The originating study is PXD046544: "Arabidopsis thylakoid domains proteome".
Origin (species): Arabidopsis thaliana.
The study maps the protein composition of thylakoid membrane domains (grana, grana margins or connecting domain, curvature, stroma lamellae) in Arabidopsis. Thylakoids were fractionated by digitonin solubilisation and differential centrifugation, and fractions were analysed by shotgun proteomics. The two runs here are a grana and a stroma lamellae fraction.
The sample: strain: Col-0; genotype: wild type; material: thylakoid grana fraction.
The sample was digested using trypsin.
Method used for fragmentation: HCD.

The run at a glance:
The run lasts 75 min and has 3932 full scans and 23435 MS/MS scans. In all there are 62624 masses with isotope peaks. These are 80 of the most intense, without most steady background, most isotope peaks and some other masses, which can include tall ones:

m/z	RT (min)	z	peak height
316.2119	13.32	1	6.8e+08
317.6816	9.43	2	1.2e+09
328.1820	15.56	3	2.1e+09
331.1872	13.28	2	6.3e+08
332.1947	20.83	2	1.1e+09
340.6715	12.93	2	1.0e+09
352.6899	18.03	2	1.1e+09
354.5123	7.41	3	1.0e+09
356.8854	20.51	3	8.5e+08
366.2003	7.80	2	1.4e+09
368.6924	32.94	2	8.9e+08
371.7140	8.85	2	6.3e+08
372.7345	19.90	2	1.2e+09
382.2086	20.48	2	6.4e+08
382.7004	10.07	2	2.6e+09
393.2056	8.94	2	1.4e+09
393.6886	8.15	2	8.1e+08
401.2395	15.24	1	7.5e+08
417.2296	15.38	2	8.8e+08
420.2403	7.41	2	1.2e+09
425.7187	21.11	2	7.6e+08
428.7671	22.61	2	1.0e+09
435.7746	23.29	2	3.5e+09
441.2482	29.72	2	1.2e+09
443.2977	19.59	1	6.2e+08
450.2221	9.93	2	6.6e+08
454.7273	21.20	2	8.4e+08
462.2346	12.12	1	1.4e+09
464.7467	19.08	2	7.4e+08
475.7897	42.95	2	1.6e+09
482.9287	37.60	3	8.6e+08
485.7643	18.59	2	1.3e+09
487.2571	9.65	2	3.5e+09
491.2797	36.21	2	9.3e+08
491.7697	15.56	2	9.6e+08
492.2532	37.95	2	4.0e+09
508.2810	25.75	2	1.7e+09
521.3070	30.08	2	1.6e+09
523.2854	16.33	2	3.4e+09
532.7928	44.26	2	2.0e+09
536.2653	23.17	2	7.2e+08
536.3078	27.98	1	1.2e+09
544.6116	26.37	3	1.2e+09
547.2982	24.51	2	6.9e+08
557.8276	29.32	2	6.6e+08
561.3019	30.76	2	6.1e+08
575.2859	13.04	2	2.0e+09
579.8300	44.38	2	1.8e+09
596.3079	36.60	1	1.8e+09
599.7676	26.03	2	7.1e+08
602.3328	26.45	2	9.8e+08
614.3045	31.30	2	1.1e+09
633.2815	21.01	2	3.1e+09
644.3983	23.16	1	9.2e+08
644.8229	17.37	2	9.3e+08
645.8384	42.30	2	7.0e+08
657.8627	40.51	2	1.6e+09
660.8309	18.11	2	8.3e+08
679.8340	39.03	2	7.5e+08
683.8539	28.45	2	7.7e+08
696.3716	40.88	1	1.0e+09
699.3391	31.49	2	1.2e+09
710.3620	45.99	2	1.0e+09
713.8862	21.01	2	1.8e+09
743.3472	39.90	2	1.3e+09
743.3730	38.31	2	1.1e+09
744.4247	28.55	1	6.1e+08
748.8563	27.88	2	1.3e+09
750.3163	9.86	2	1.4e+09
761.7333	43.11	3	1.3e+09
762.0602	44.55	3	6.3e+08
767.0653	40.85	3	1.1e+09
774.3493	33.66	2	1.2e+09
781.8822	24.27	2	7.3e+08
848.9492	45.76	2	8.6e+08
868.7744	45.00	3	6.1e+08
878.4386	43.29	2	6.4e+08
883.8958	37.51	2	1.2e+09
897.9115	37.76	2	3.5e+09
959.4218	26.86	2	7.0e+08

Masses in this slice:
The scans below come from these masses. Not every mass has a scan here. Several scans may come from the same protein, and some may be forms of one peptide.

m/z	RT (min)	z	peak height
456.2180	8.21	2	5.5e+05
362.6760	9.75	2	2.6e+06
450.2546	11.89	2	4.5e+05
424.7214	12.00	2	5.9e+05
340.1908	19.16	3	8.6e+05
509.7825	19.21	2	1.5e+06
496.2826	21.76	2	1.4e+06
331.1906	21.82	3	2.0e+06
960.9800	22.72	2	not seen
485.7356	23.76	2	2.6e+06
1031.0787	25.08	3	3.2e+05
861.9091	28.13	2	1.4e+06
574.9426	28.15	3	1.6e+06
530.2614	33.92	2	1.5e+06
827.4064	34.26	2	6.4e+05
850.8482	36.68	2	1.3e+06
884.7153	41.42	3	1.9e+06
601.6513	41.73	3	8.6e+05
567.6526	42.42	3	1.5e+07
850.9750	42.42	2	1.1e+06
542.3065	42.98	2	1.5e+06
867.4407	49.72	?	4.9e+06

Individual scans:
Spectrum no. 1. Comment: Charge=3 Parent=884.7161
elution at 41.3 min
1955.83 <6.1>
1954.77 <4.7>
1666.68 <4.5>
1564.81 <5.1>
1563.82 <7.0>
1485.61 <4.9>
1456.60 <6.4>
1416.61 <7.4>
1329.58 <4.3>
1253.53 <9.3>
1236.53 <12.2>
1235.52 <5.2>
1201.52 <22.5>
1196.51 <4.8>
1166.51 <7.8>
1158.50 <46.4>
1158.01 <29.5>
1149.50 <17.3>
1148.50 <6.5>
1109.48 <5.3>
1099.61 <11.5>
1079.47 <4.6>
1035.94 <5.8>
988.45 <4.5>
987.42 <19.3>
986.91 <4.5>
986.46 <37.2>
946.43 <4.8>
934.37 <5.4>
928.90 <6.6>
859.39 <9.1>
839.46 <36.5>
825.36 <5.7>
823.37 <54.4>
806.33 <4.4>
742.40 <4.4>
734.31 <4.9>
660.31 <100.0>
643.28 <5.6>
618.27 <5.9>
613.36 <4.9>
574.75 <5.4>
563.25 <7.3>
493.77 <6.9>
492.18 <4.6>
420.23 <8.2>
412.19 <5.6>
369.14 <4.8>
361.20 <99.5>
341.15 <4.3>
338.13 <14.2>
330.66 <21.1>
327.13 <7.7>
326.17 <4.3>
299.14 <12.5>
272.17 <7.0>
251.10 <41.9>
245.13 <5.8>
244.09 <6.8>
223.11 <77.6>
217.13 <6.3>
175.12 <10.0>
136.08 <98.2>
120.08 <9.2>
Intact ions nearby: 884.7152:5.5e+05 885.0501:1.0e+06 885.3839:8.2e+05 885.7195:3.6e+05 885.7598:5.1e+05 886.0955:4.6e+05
Matched peaks: y1 175.12, y2 361.20, y4 563.25, y5 660.31, y5++ 330.66, y6 823.37, y6++ 412.19, y8 1149.50, y9 1236.53, y11 1456.60, y14++ 928.90, y16++ 1035.94, y17++ 1109.48, y18++ 1158.01, y19++ 1201.52, b2 251.10, b3 338.13, b10 1196.51, b11 1253.53, b12 1416.61, b14 1666.68, y5-NH3 643.28, y15-NH3 1954.77, b11-H2O 1235.52, b11-H2O++ 618.27, b13-H2O 1485.61, a2 223.11, internal-PF-CO 217.13, internal-PF 245.13, internal-YY-CO 299.14, internal-YY 327.13, F immonium 120.08, Y immonium 136.08, y18++ isotope 1158.50
ID: SYSPFVDREDGYSYYYPSDWR
Match probability: 0.99
From: Photosynthetic NDH subunit of lumenal location 1, chloroplastic (PNSL1, O80634)

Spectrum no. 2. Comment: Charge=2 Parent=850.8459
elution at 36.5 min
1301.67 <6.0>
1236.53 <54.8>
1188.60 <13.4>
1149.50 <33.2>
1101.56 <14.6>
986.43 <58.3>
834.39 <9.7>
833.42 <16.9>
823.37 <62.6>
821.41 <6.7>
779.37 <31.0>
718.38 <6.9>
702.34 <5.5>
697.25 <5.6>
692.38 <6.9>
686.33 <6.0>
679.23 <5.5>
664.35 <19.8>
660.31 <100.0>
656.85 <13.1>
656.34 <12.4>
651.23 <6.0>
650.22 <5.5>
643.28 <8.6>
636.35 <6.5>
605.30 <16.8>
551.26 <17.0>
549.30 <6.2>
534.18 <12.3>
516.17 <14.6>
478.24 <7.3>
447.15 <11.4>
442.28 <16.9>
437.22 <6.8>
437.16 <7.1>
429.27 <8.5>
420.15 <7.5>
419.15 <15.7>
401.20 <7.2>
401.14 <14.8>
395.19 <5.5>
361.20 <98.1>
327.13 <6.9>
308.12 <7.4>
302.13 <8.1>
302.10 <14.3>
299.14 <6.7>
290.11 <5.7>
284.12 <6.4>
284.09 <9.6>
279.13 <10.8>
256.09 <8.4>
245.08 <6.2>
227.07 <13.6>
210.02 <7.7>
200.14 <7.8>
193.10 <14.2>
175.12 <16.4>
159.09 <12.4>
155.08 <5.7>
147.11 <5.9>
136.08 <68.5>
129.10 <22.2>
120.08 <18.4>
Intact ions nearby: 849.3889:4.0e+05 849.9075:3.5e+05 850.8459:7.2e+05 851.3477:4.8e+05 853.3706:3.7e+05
Compared with scan 1, the neutral mass is about 951.45 Da lighter. Recurring here: scan 1's y1, y2, y5, y6, y8 and y9.
Matched peaks: y1 175.12, y2 361.20, y5 660.31, y6 823.37, y7 986.43, y8 1149.50, y9 1236.53, b2 245.08, b3 302.10, y5-NH3 643.28, b2-H2O 227.07, b3-H2O 284.09, b4-H2O 447.15, b5-H2O 534.18, b6-H2O 697.25, internal-YY-CO 299.14, internal-YY 327.13, Y immonium 136.08, W immonium 159.09
ID: EDGYSYYYPSDWR
Match probability: 0.99
From: Photosynthetic NDH subunit of lumenal location 1, chloroplastic (PNSL1, O80634)

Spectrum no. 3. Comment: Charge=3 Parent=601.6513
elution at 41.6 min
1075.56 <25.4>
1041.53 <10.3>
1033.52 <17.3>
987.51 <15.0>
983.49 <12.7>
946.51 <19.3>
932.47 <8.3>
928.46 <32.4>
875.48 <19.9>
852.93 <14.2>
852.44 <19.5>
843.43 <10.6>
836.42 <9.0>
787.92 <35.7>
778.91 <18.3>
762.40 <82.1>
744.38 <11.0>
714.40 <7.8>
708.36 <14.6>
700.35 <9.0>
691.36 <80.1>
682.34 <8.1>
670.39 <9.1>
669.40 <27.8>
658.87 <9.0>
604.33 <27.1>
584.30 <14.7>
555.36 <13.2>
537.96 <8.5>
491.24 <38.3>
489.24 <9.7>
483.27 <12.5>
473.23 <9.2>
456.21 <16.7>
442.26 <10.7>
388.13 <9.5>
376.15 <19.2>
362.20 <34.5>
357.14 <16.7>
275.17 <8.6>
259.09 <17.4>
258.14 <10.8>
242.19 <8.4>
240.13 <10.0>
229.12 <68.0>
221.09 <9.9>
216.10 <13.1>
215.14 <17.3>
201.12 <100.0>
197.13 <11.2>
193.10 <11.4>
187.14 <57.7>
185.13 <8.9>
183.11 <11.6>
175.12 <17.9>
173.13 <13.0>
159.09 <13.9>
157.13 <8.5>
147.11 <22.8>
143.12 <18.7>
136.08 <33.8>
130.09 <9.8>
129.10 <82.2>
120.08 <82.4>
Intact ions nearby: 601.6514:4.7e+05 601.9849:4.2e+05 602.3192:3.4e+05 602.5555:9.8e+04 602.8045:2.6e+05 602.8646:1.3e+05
Matched peaks: y1 147.11, y2 275.17, y3 362.20, y4 491.24, y5 604.33, y6 691.36, y7 762.40, y8 875.48, y9 946.51, y10 1075.56, y12++ 658.87, y14++ 787.92, y15++ 852.44, b2 229.12, b8 928.46, b9 1041.53, y1-H2O 129.10, y1-NH3 130.09, y2-NH3 258.14, y4-H2O 473.23, y7-H2O 744.38, y14-H2O++ 778.91, y15-H2O++ 843.43, a2 201.12, internal-AL-CO 157.13, internal-AL 185.13, internal-SQ 216.10, internal-LK 242.19, internal-EE 259.09, internal-EEE 388.13, internal-LKEA 442.26
ID: VEEELKEALASLESQK
Match probability: 0.99
From: AT4g32260/F10M6_100 (PDE334, Q42139)

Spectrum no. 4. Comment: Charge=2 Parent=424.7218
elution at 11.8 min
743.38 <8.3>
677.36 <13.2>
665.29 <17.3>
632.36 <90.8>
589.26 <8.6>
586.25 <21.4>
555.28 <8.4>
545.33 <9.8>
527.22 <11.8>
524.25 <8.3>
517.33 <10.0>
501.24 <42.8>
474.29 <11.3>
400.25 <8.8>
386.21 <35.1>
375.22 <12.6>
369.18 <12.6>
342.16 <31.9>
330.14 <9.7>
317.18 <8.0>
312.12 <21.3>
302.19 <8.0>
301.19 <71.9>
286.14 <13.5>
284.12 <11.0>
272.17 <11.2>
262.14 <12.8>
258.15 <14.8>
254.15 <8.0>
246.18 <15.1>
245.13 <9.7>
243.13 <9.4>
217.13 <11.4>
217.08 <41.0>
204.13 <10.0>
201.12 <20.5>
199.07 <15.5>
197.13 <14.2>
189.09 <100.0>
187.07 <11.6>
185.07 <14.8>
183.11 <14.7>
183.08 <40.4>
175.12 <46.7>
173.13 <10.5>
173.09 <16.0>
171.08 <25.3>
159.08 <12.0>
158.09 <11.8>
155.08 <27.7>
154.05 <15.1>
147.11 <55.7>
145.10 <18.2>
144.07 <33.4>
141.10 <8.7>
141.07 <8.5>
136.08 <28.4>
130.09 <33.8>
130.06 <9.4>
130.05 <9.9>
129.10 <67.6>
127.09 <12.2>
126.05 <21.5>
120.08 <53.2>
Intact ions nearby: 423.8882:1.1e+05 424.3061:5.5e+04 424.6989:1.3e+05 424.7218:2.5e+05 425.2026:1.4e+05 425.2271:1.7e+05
Matched peaks: y1 147.11, y2 246.18, y5 517.33, y6 632.36, b2 217.08, y1-H2O 129.10, y1-NH3 130.09, y7-H2O 743.38, b2-H2O 199.07, a2 189.09
ID: SEDASLVK
Match probability: 0.90
From: DNA gyrase subunit A, chloroplastic/mitochondrial (GYRA, Q9CAF6)

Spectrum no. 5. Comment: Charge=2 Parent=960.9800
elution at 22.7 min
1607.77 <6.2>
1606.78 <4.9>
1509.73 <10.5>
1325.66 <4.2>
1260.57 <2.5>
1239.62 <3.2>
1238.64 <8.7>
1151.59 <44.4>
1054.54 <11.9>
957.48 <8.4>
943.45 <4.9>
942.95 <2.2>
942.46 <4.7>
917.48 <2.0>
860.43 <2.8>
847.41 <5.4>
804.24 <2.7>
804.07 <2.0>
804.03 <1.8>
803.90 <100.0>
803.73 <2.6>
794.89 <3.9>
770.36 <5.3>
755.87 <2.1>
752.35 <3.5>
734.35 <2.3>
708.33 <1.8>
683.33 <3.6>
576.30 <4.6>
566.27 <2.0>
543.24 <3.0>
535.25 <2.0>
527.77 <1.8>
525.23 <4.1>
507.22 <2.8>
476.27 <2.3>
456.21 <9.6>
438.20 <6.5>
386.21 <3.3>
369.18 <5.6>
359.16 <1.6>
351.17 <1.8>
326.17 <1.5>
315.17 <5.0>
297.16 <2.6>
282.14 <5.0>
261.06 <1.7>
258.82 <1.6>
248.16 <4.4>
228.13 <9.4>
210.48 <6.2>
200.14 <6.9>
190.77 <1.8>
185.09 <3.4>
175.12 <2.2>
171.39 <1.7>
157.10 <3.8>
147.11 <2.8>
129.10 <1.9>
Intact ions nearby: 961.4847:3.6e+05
Matched peaks: y1 147.11, y2 248.16, y4 476.27, y8 860.43, y9 957.48, y10 1054.54, y10++ 527.77, y11 1151.59, y11++ 576.30, y12 1238.64, y13 1325.66, y15 1509.73, y16 1606.78, y16++ 803.90, y17++ 847.41, b2 228.13, b3 315.17, b7 683.33, b8 770.36, y1-H2O 129.10, y16-H2O++ 794.89, b3-H2O 297.16, b8-H2O 752.35, a2 200.14, internal-SP-CO 157.10, internal-SP 185.09, internal-SPP 282.14, internal-PSSS 359.16, internal-SPPS 369.18, internal-PPSSS 456.21, y16 isotope 1607.77
ID: NISPPSSSPPPPSAEEVTK
Match probability: 0.99
From: hypothetical protein (AT9943_LOCUS7823, A0A7G2EE86)

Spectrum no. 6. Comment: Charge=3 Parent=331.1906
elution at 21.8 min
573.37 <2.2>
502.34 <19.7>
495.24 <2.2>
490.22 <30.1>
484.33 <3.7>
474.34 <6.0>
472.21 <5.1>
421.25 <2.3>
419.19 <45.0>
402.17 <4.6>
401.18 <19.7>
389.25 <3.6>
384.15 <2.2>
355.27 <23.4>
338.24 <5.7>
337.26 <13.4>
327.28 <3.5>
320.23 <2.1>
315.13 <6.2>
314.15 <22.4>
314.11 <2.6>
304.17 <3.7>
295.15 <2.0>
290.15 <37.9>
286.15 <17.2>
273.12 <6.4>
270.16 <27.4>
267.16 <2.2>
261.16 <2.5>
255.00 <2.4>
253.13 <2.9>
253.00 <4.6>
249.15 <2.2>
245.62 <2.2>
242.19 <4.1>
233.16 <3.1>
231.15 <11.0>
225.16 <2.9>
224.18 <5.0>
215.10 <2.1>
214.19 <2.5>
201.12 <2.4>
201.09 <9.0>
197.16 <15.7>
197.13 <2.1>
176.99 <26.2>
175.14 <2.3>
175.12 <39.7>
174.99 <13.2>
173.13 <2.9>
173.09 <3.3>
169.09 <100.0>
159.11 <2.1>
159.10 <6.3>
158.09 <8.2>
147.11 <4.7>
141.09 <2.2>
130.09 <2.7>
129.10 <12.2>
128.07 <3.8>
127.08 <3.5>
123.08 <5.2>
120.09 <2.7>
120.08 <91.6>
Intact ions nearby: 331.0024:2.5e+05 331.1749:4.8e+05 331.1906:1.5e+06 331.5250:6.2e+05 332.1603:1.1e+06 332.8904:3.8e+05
Matched peaks: y1 175.12, y2 290.15, y3 419.19, y4 490.22, y4++ 245.62, b2 242.19, b3 355.27, b4 502.34, b5 573.37, y1-NH3 158.09, y2-NH3 273.12, y3-H2O 401.18, y3-H2O++ 201.09, y4-H2O 472.21, b2-H2O 224.18, b2-NH3 225.16, b3-H2O 337.26, b3-NH3 338.24, b4-H2O 484.33, a2 214.19, a3 327.28, a4 474.34, internal-LF-CO 233.16, internal-LF 261.16, F immonium 120.08
ID: KLLFAEDR
Match probability: 0.99
From: Rhodanese-like domain-containing protein 4, chloroplastic (STR4, Q9M158)

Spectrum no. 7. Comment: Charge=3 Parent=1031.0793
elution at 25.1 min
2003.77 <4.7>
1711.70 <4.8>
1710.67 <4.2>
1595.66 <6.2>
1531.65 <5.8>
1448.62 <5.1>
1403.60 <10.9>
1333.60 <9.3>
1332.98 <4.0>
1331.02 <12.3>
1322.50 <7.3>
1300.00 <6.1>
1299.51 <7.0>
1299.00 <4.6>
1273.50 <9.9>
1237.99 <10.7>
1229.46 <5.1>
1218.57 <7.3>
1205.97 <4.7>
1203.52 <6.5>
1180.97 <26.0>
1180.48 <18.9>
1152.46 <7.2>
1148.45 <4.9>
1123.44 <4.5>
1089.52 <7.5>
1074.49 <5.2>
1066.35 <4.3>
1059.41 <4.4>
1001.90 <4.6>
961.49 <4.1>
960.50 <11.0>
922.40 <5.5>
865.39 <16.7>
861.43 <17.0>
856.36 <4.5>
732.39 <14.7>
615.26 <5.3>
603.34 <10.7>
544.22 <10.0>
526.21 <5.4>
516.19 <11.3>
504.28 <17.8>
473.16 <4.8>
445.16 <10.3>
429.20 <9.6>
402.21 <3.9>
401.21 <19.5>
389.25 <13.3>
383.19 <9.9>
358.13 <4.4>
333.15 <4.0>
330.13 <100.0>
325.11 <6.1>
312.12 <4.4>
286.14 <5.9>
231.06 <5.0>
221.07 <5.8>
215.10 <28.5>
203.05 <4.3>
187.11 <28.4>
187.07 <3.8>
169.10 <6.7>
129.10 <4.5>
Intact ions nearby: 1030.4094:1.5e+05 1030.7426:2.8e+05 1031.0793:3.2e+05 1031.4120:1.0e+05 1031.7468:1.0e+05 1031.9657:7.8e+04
Matched peaks: y3 389.25, y4 504.28, y5 603.34, y6 732.39, y7 861.43, y8 960.50, y9 1089.52, y10 1218.57, y11 1333.60, y12 1448.62, y13 1595.66, y14 1710.67, y16++ 1001.90, y17++ 1059.41, y19++ 1123.44, y21++ 1180.48, y22++ 1237.99, y23++ 1273.50, y24++ 1331.02, b2 215.10, b3 330.13, b4 429.20, b5 544.22, b6 615.26, y1-H2O 129.10, y22-CH4SO++ 1205.97, y22-NH3++ 1229.46, y24-NH3++ 1322.50, b3-H2O 312.12, b5-H2O 526.21, a2 187.11, internal-DA 187.07, internal-DD 231.06, internal-VDA 286.14, internal-DDVD 445.16
ID: VDDVDADGGGADEYDM[Oxidation]DDEEVEEVDNKK as its M+2 isotope
Match probability: 0.99
From: PLASTID TRANSCRIPTIONALLY ACTIVE protein 6, chloroplastic (PTAC6, Q9XI19)

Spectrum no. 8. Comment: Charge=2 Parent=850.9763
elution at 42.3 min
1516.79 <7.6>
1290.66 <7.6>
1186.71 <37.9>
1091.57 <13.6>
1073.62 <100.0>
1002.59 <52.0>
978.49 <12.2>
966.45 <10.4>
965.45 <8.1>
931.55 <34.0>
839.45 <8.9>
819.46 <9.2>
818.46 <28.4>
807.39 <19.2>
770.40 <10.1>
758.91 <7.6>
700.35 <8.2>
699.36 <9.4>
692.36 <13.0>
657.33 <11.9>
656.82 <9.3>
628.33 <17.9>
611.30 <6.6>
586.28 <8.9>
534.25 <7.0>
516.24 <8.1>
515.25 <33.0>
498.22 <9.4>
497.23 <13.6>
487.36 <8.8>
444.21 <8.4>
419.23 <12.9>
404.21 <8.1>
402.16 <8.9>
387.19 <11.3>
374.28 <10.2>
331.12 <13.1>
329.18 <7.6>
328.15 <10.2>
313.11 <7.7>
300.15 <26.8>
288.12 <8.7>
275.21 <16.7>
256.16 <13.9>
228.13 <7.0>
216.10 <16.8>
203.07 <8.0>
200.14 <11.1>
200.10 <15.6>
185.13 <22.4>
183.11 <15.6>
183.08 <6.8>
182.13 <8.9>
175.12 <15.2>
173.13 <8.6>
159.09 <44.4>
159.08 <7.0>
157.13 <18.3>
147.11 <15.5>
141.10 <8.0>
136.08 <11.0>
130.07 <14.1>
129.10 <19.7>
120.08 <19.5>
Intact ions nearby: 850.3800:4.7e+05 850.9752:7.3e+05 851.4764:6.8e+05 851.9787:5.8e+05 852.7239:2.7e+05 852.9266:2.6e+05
Matched peaks: y1 147.11, y2 275.21, y3 374.28, y4 487.36, y7 818.46, y8 931.55, y9 1002.59, y10 1073.62, y11 1186.71, y14 1516.79, y14++ 758.91, b2 185.13, b3 300.15, b4 387.19, b5 515.25, b6 628.33, b7 699.36, b8 770.40, y1-H2O 129.10, b5-H2O 497.23, b5-NH3 498.22, b6-NH3 611.30, a2 157.13, internal-DS 203.07, internal-SQ 216.10, internal-IAA 256.16, internal-DSQ-H2O 313.11, internal-SQI 329.18, internal-DSQ 331.12, internal-LDSQ 444.21
ID: ALDSQIAALSEDIVKK
Match probability: 0.99
From: AT4g32260/F10M6_100 (PDE334, Q42139)

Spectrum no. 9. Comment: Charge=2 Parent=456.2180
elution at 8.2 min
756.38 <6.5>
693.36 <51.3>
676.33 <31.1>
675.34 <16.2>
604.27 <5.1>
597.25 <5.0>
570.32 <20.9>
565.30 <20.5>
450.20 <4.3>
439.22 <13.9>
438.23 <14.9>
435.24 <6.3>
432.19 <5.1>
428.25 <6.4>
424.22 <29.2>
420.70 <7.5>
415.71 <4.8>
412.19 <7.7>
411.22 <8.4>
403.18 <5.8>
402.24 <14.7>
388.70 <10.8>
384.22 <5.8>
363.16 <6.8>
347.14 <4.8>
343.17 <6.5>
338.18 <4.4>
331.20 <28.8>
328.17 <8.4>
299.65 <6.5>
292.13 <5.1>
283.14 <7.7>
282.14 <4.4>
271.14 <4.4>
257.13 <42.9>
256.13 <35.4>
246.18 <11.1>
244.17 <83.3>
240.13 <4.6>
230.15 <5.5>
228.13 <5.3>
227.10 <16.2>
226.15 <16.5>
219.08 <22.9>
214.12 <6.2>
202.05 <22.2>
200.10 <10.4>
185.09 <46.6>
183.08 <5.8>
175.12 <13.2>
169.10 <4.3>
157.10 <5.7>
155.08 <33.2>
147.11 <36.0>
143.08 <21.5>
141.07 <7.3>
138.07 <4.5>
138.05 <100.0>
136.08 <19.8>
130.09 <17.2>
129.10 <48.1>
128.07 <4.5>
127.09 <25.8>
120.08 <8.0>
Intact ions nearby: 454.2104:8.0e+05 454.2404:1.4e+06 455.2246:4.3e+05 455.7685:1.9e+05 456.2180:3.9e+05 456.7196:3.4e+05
Matched peaks: y1 147.11, y2 244.17, y3 331.20, y4 402.24, y5 565.30, y6 693.36, y7++ 420.70, b2 219.08, b3 347.14, y1-H2O 129.10, y1-NH3 130.09, y2-H2O 226.15, y4-H2O 384.22, y6-H2O 675.34, y6-NH3 676.33, y6-H2O++ 338.18, y7-CH4SO++ 388.70, y7-NH3++ 412.19, b2-CH4SO 155.08, b3-CH4SO 283.14, b6-CH4SO 604.27, precursor-CH4SO++ 424.22, internal-ASP 256.13, internal-QYA 363.16, internal-QYAS 450.20, Y immonium 136.08
ID: AM[Oxidation]QYASPK
Match probability: 0.99
From: Protein SUPPRESSOR OF QUENCHING 1, chloroplastic (SOQ1, Q8VZ10)

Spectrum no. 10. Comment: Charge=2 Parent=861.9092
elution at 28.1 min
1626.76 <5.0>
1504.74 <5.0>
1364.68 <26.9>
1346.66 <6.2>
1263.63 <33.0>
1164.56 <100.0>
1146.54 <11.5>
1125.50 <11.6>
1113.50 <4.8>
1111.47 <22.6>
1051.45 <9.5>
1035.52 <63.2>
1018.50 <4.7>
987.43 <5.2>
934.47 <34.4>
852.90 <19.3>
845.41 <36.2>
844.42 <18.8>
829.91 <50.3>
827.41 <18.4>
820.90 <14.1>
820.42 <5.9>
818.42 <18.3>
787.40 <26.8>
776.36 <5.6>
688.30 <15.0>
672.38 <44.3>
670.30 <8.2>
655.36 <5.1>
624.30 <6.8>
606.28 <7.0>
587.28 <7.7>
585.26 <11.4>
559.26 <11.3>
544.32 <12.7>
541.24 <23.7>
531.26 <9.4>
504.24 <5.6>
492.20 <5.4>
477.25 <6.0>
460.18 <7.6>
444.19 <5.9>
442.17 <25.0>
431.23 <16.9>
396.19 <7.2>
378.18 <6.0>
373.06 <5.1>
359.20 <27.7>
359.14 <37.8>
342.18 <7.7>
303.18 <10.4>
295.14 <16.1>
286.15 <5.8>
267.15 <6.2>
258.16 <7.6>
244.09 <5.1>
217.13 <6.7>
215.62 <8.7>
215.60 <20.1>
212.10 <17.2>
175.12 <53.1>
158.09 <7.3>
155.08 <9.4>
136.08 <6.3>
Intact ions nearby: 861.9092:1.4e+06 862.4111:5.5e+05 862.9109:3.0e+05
Matched peaks: y1 175.12, y2 303.18, y3 431.23, y4 544.32, y5 672.38, y6 787.40, y7 934.47, y8 1035.52, y9 1164.56, y10 1263.63, y11 1364.68, b2 155.08, b3 212.10, b4 359.14, b5 460.18, b6 559.26, b7 688.30, b10 1051.45, y1-NH3 158.09, y2-NH3 286.15, y5-NH3 655.36, y8-NH3 1018.50, y9-H2O 1146.54, y11-H2O 1346.66, y13-CH4SO 1504.74, y13-NH3++ 776.36, b4-CH4SO 295.14, b5-CH4SO 396.19, b5-H2O 442.17, b6-H2O 541.24, b7-CH4SO 624.30, a6 531.26, precursor-CH4SO++ 829.91, precursor-H2O++ 852.90, internal-DQ 244.09, internal-FDQL 504.24
ID: PGGM[Oxidation]TVETFDQLQQR
Match probability: 0.99
From: Large ribosomal subunit protein uL13c (RPL13, Q9SYL9)

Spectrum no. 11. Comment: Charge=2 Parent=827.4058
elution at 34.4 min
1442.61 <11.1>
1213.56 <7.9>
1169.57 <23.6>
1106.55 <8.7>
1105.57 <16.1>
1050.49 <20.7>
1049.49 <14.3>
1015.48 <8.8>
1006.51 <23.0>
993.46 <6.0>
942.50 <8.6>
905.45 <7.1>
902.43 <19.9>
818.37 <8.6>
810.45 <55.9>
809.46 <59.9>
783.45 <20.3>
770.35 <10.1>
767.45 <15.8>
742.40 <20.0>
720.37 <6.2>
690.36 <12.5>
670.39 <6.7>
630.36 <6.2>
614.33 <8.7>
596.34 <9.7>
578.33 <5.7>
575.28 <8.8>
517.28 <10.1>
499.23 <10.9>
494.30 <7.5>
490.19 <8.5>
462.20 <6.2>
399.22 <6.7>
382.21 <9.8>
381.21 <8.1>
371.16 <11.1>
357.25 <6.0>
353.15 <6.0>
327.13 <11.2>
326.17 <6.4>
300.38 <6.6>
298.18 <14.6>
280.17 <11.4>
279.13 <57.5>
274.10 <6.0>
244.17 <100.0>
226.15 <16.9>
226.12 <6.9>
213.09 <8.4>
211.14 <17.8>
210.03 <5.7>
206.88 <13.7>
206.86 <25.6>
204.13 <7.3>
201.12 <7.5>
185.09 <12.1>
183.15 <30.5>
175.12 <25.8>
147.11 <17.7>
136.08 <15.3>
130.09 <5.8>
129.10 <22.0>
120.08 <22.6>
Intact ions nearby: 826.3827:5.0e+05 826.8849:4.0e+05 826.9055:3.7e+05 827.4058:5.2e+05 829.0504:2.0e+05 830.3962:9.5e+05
Matched peaks: y1 147.11, y2 244.17, y3 357.25, y4 517.28, y5 630.36, y7 905.45, y8 1006.51, y9 1169.57, y11++ 690.36, b3 274.10, b4 371.16, y1-H2O 129.10, y1-NH3 130.09, y2-H2O 226.15, y9-CH4SO 1105.57, b4-H2O 353.15, internal-SPI-H2O 280.17, internal-SPI 298.18, Y immonium 136.08
ID: ADSPIYTM[Oxidation]QIC[Carbamidomethyl]IPK as its M+1 isotope
Match probability: 0.99
From: Protein POST-ILLUMINATION CHLOROPHYLL FLUORESCENCE INCREASE, chloroplastic (PIFI, Q9LVZ5)

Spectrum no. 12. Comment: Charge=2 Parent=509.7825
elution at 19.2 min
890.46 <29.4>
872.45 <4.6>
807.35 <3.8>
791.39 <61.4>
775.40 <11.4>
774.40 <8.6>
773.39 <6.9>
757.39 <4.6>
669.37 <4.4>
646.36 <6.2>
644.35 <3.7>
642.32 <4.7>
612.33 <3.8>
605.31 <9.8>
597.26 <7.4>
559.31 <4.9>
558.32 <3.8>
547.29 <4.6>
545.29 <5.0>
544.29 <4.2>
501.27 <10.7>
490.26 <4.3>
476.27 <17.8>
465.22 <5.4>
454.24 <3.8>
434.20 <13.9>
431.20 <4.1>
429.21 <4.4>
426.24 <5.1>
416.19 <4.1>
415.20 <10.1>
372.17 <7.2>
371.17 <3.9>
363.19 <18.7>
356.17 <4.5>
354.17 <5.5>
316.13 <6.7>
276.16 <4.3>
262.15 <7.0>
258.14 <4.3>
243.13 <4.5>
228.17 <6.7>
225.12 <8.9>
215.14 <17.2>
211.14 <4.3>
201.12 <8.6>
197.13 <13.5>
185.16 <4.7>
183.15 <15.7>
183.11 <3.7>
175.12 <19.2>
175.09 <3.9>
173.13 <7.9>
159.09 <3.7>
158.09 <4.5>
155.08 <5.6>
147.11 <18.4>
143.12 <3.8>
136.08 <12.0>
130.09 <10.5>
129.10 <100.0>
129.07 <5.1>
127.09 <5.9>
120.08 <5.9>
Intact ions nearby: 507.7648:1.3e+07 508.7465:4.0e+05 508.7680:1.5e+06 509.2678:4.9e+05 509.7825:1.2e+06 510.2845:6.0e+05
Matched peaks: y1 147.11, y2 276.16, y3 363.19, y4 476.27, y5 605.31, y6 791.39, y7 890.46, b2 228.17, b7 872.45, y1-H2O 129.10, y1-NH3 130.09, y2-H2O 258.14, b2-NH3 211.14, precursor-NH3++ 501.27, internal-VWE 415.20, internal-WEI 429.21, W immonium 159.09
ID: KVWEISEK
Match probability: 0.99
From: Protochlorophyllide reductase B, chloroplastic (PORB, P21218)

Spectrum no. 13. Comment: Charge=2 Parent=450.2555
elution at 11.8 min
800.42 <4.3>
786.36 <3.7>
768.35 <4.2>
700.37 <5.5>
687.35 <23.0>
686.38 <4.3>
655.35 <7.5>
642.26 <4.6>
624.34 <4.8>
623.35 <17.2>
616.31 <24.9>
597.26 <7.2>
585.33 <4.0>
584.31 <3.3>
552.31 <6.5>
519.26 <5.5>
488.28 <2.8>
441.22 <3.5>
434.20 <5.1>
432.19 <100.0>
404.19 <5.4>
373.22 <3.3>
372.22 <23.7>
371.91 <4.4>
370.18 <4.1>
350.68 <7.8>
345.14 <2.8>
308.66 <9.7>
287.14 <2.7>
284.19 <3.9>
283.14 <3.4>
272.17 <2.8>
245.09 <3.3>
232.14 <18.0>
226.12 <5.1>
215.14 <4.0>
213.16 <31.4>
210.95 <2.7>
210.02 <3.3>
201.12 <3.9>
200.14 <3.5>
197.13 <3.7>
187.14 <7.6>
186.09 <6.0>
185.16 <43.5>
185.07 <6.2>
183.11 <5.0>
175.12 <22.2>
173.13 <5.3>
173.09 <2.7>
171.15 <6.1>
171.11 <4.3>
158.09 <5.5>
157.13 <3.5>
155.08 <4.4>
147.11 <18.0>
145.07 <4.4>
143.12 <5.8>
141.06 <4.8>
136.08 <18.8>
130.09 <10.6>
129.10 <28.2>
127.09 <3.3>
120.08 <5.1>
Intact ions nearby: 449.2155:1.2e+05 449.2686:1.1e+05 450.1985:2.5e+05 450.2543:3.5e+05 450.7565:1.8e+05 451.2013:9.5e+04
Matched peaks: y1 147.11, y3 372.22, y4 519.26, y5 616.31, y5++ 308.66, y6 687.35, b2 213.16, b3 284.19, y1-H2O 129.10, y1-NH3 130.09, y5-CH4SO 552.31, y6-CH4SO 623.35, a2 185.16
ID: VLAPM[Oxidation]PQK
Match probability: 0.99
From: PLASTID TRANSCRIPTIONALLY ACTIVE protein 6, chloroplastic (PTAC6, Q9XI19)

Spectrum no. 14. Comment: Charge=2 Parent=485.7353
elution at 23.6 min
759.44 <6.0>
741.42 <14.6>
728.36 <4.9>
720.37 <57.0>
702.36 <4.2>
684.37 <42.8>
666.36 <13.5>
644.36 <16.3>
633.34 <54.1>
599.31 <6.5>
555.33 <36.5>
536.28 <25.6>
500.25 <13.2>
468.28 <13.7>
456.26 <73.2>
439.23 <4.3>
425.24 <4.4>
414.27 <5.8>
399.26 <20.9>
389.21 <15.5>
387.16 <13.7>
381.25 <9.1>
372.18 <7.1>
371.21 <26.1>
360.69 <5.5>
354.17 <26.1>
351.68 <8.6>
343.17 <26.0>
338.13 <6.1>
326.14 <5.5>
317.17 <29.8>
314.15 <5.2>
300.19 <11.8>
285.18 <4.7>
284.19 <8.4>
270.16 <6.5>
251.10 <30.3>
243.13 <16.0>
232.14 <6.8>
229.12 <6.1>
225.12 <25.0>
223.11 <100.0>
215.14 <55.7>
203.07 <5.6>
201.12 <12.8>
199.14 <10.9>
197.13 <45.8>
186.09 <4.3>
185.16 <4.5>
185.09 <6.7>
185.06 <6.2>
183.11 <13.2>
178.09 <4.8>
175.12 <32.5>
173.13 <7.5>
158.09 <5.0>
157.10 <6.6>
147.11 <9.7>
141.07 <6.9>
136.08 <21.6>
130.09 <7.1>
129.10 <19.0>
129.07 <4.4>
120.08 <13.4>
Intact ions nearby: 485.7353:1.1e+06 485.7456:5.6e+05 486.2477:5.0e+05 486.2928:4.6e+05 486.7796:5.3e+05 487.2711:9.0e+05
Against scan 1, this peptide measures about 1681.67 Da lighter. Recurring here: scan 1's b2, b3 and y1. Moved by the same mass, divided by the ion's charge: scan 1's y18++ to 317.17 (y5++ here), y19++ to 360.69 (y6++ here).
Matched peaks: y1 175.12, y3 389.21, y4 536.28, y5 633.34, y5++ 317.17, y6 720.37, y6++ 360.69, b2 251.10, b3 338.13, y1-NH3 158.09, y6-H2O 702.36, y6-H2O++ 351.68, a2 223.11, F immonium 120.08, Y immonium 136.08
ID: SYSPFVDR
Match probability: 0.95
From: Photosynthetic NDH subunit of lumenal location 1, chloroplastic (PNSL1, O80634)

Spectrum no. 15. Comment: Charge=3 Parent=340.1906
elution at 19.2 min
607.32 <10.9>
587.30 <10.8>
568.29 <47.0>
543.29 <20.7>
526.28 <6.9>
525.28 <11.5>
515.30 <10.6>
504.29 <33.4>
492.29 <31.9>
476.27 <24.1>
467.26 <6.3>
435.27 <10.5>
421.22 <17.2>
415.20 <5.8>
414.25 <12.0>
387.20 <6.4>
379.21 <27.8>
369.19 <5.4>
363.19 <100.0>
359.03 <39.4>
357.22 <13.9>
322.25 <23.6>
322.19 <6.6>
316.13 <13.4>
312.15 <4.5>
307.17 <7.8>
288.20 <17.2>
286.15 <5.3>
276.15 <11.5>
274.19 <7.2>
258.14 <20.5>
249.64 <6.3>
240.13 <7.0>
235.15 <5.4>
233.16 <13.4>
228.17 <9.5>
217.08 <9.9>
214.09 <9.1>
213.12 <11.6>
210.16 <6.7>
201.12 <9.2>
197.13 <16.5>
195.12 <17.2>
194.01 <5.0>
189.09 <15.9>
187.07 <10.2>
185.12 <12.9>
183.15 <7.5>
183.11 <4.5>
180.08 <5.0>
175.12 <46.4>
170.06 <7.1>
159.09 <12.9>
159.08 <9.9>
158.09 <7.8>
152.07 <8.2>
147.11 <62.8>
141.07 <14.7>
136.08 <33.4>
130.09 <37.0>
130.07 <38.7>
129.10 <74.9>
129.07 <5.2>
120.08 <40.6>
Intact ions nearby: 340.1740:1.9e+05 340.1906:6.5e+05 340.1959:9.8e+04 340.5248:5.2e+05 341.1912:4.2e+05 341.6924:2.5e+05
Same neutral mass as scan 12, at another charge and at about the same time. The peaks in common include scan 12's b2, y1, y2, y3 and y4.
Matched peaks: y1 147.11, y2 276.15, y3 363.19, y4 476.27, b2 228.17, b3 414.25, b4 543.29, y1-H2O 129.10, y1-NH3 130.09, y2-H2O 258.14, y5-H2O 587.30, y6-H2O++ 387.20, b2-H2O 210.16, b4-H2O 525.28, a4 515.30, internal-VWE 415.20, W immonium 159.09
ID: KVWEISEK
Match probability: 0.99
From: Protochlorophyllide reductase B, chloroplastic (PORB, P21218)

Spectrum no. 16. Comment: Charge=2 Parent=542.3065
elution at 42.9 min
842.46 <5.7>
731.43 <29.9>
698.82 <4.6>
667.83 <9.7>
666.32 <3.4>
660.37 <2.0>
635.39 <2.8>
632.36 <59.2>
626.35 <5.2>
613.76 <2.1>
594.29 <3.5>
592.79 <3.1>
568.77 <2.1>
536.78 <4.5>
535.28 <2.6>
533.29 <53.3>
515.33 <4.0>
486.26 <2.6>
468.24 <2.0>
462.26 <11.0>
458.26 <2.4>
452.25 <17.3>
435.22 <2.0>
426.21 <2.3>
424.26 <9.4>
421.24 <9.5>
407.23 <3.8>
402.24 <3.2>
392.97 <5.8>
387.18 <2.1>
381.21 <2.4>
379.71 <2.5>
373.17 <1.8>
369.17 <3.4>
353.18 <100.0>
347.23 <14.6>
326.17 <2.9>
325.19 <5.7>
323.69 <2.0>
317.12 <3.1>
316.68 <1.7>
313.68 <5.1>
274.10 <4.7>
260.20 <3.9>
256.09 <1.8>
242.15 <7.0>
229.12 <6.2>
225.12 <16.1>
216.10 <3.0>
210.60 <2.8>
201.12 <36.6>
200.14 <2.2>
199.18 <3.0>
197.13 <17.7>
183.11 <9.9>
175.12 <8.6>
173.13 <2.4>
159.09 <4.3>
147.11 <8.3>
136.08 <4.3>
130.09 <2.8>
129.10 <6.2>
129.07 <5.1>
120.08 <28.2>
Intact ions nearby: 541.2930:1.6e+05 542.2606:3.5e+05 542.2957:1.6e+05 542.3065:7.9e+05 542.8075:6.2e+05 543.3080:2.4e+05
Matched peaks: y1 147.11, y2 260.20, y3 347.23, y4 462.26, y5 533.29, y6 632.36, y6++ 316.68, y7 731.43, b2 225.12, b3 353.18, b4 452.25, y1-H2O 129.10, y1-NH3 130.09, y8-NH3 842.46, y8-H2O++ 421.24, b4-NH3 435.22, a2 197.13, a3 325.19, a4 424.26, internal-SL-CO 173.13, internal-SL-H2O 183.11, internal-SL 201.12, internal-LQ 242.15, internal-ADS-H2O 256.09, internal-ADS 274.10, internal-VADS 373.17, internal-ADSL 387.18
ID: [Gln->pyro-Glu]-QLQVVADSLK
Match probability: 0.99
From: Photosynthetic NDH subunit of lumenal location 1, chloroplastic (PNSL1, O80634)

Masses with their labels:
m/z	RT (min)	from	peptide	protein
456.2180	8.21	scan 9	AM[Oxidation]QYASPK	SOQ1
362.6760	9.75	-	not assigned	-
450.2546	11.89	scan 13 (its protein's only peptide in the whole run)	VLAPM[Oxidation]PQK	PTAC6 (rests on one peptide)
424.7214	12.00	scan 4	SEDASLVK	GYRA
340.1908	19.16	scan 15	KVWEISEK	PORB
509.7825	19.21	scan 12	KVWEISEK	PORB
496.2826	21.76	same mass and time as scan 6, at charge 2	KLLFAEDR	STR4
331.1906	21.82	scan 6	KLLFAEDR	STR4
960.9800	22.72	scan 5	NISPPSSSPPPPSAEEVTK	hypothetical protein (A0A7G2EE86)
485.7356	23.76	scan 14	SYSPFVDR	PNSL1
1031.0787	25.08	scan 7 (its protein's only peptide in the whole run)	VDDVDADGGGADEYDM[Oxidation]DDEEVEEVDNKK as its M+2 isotope	PTAC6 (rests on one peptide)
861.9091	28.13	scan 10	PGGM[Oxidation]TVETFDQLQQR	RPL13
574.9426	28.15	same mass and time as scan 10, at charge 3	PGGM[Oxidation]TVETFDQLQQR	RPL13
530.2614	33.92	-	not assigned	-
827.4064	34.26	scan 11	ADSPIYTM[Oxidation]QIC[Carbamidomethyl]IPK as its M+1 isotope	PIFI
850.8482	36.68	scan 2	EDGYSYYYPSDWR	PNSL1
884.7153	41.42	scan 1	SYSPFVDREDGYSYYYPSDWR	PNSL1
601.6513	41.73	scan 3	VEEELKEALASLESQK	PDE334
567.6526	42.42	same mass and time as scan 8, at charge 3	ALDSQIAALSEDIVKK	PDE334
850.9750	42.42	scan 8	ALDSQIAALSEDIVKK	PDE334
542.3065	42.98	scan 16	[Gln->pyro-Glu]-QLQVVADSLK	PNSL1
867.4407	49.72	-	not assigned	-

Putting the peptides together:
- Scans 1, 2, 14 and 16: 4 peptides of Photosynthetic NDH subunit of lumenal location 1, chloroplastic (PNSL1, O80634). These scans cover residues 87-107 and 225-234 of its 238 residues.
- Scans 3 and 8: 2 peptides of AT4g32260/F10M6_100 (PDE334, Q42139). These scans cover residues 179-194 and 200-215 of its 219 residues.
- Scans 7 and 13: 2 peptides of PLASTID TRANSCRIPTIONALLY ACTIVE protein 6, chloroplastic (PTAC6, Q9XI19). These scans cover residues 55-82 and 178-185 of its 328 residues.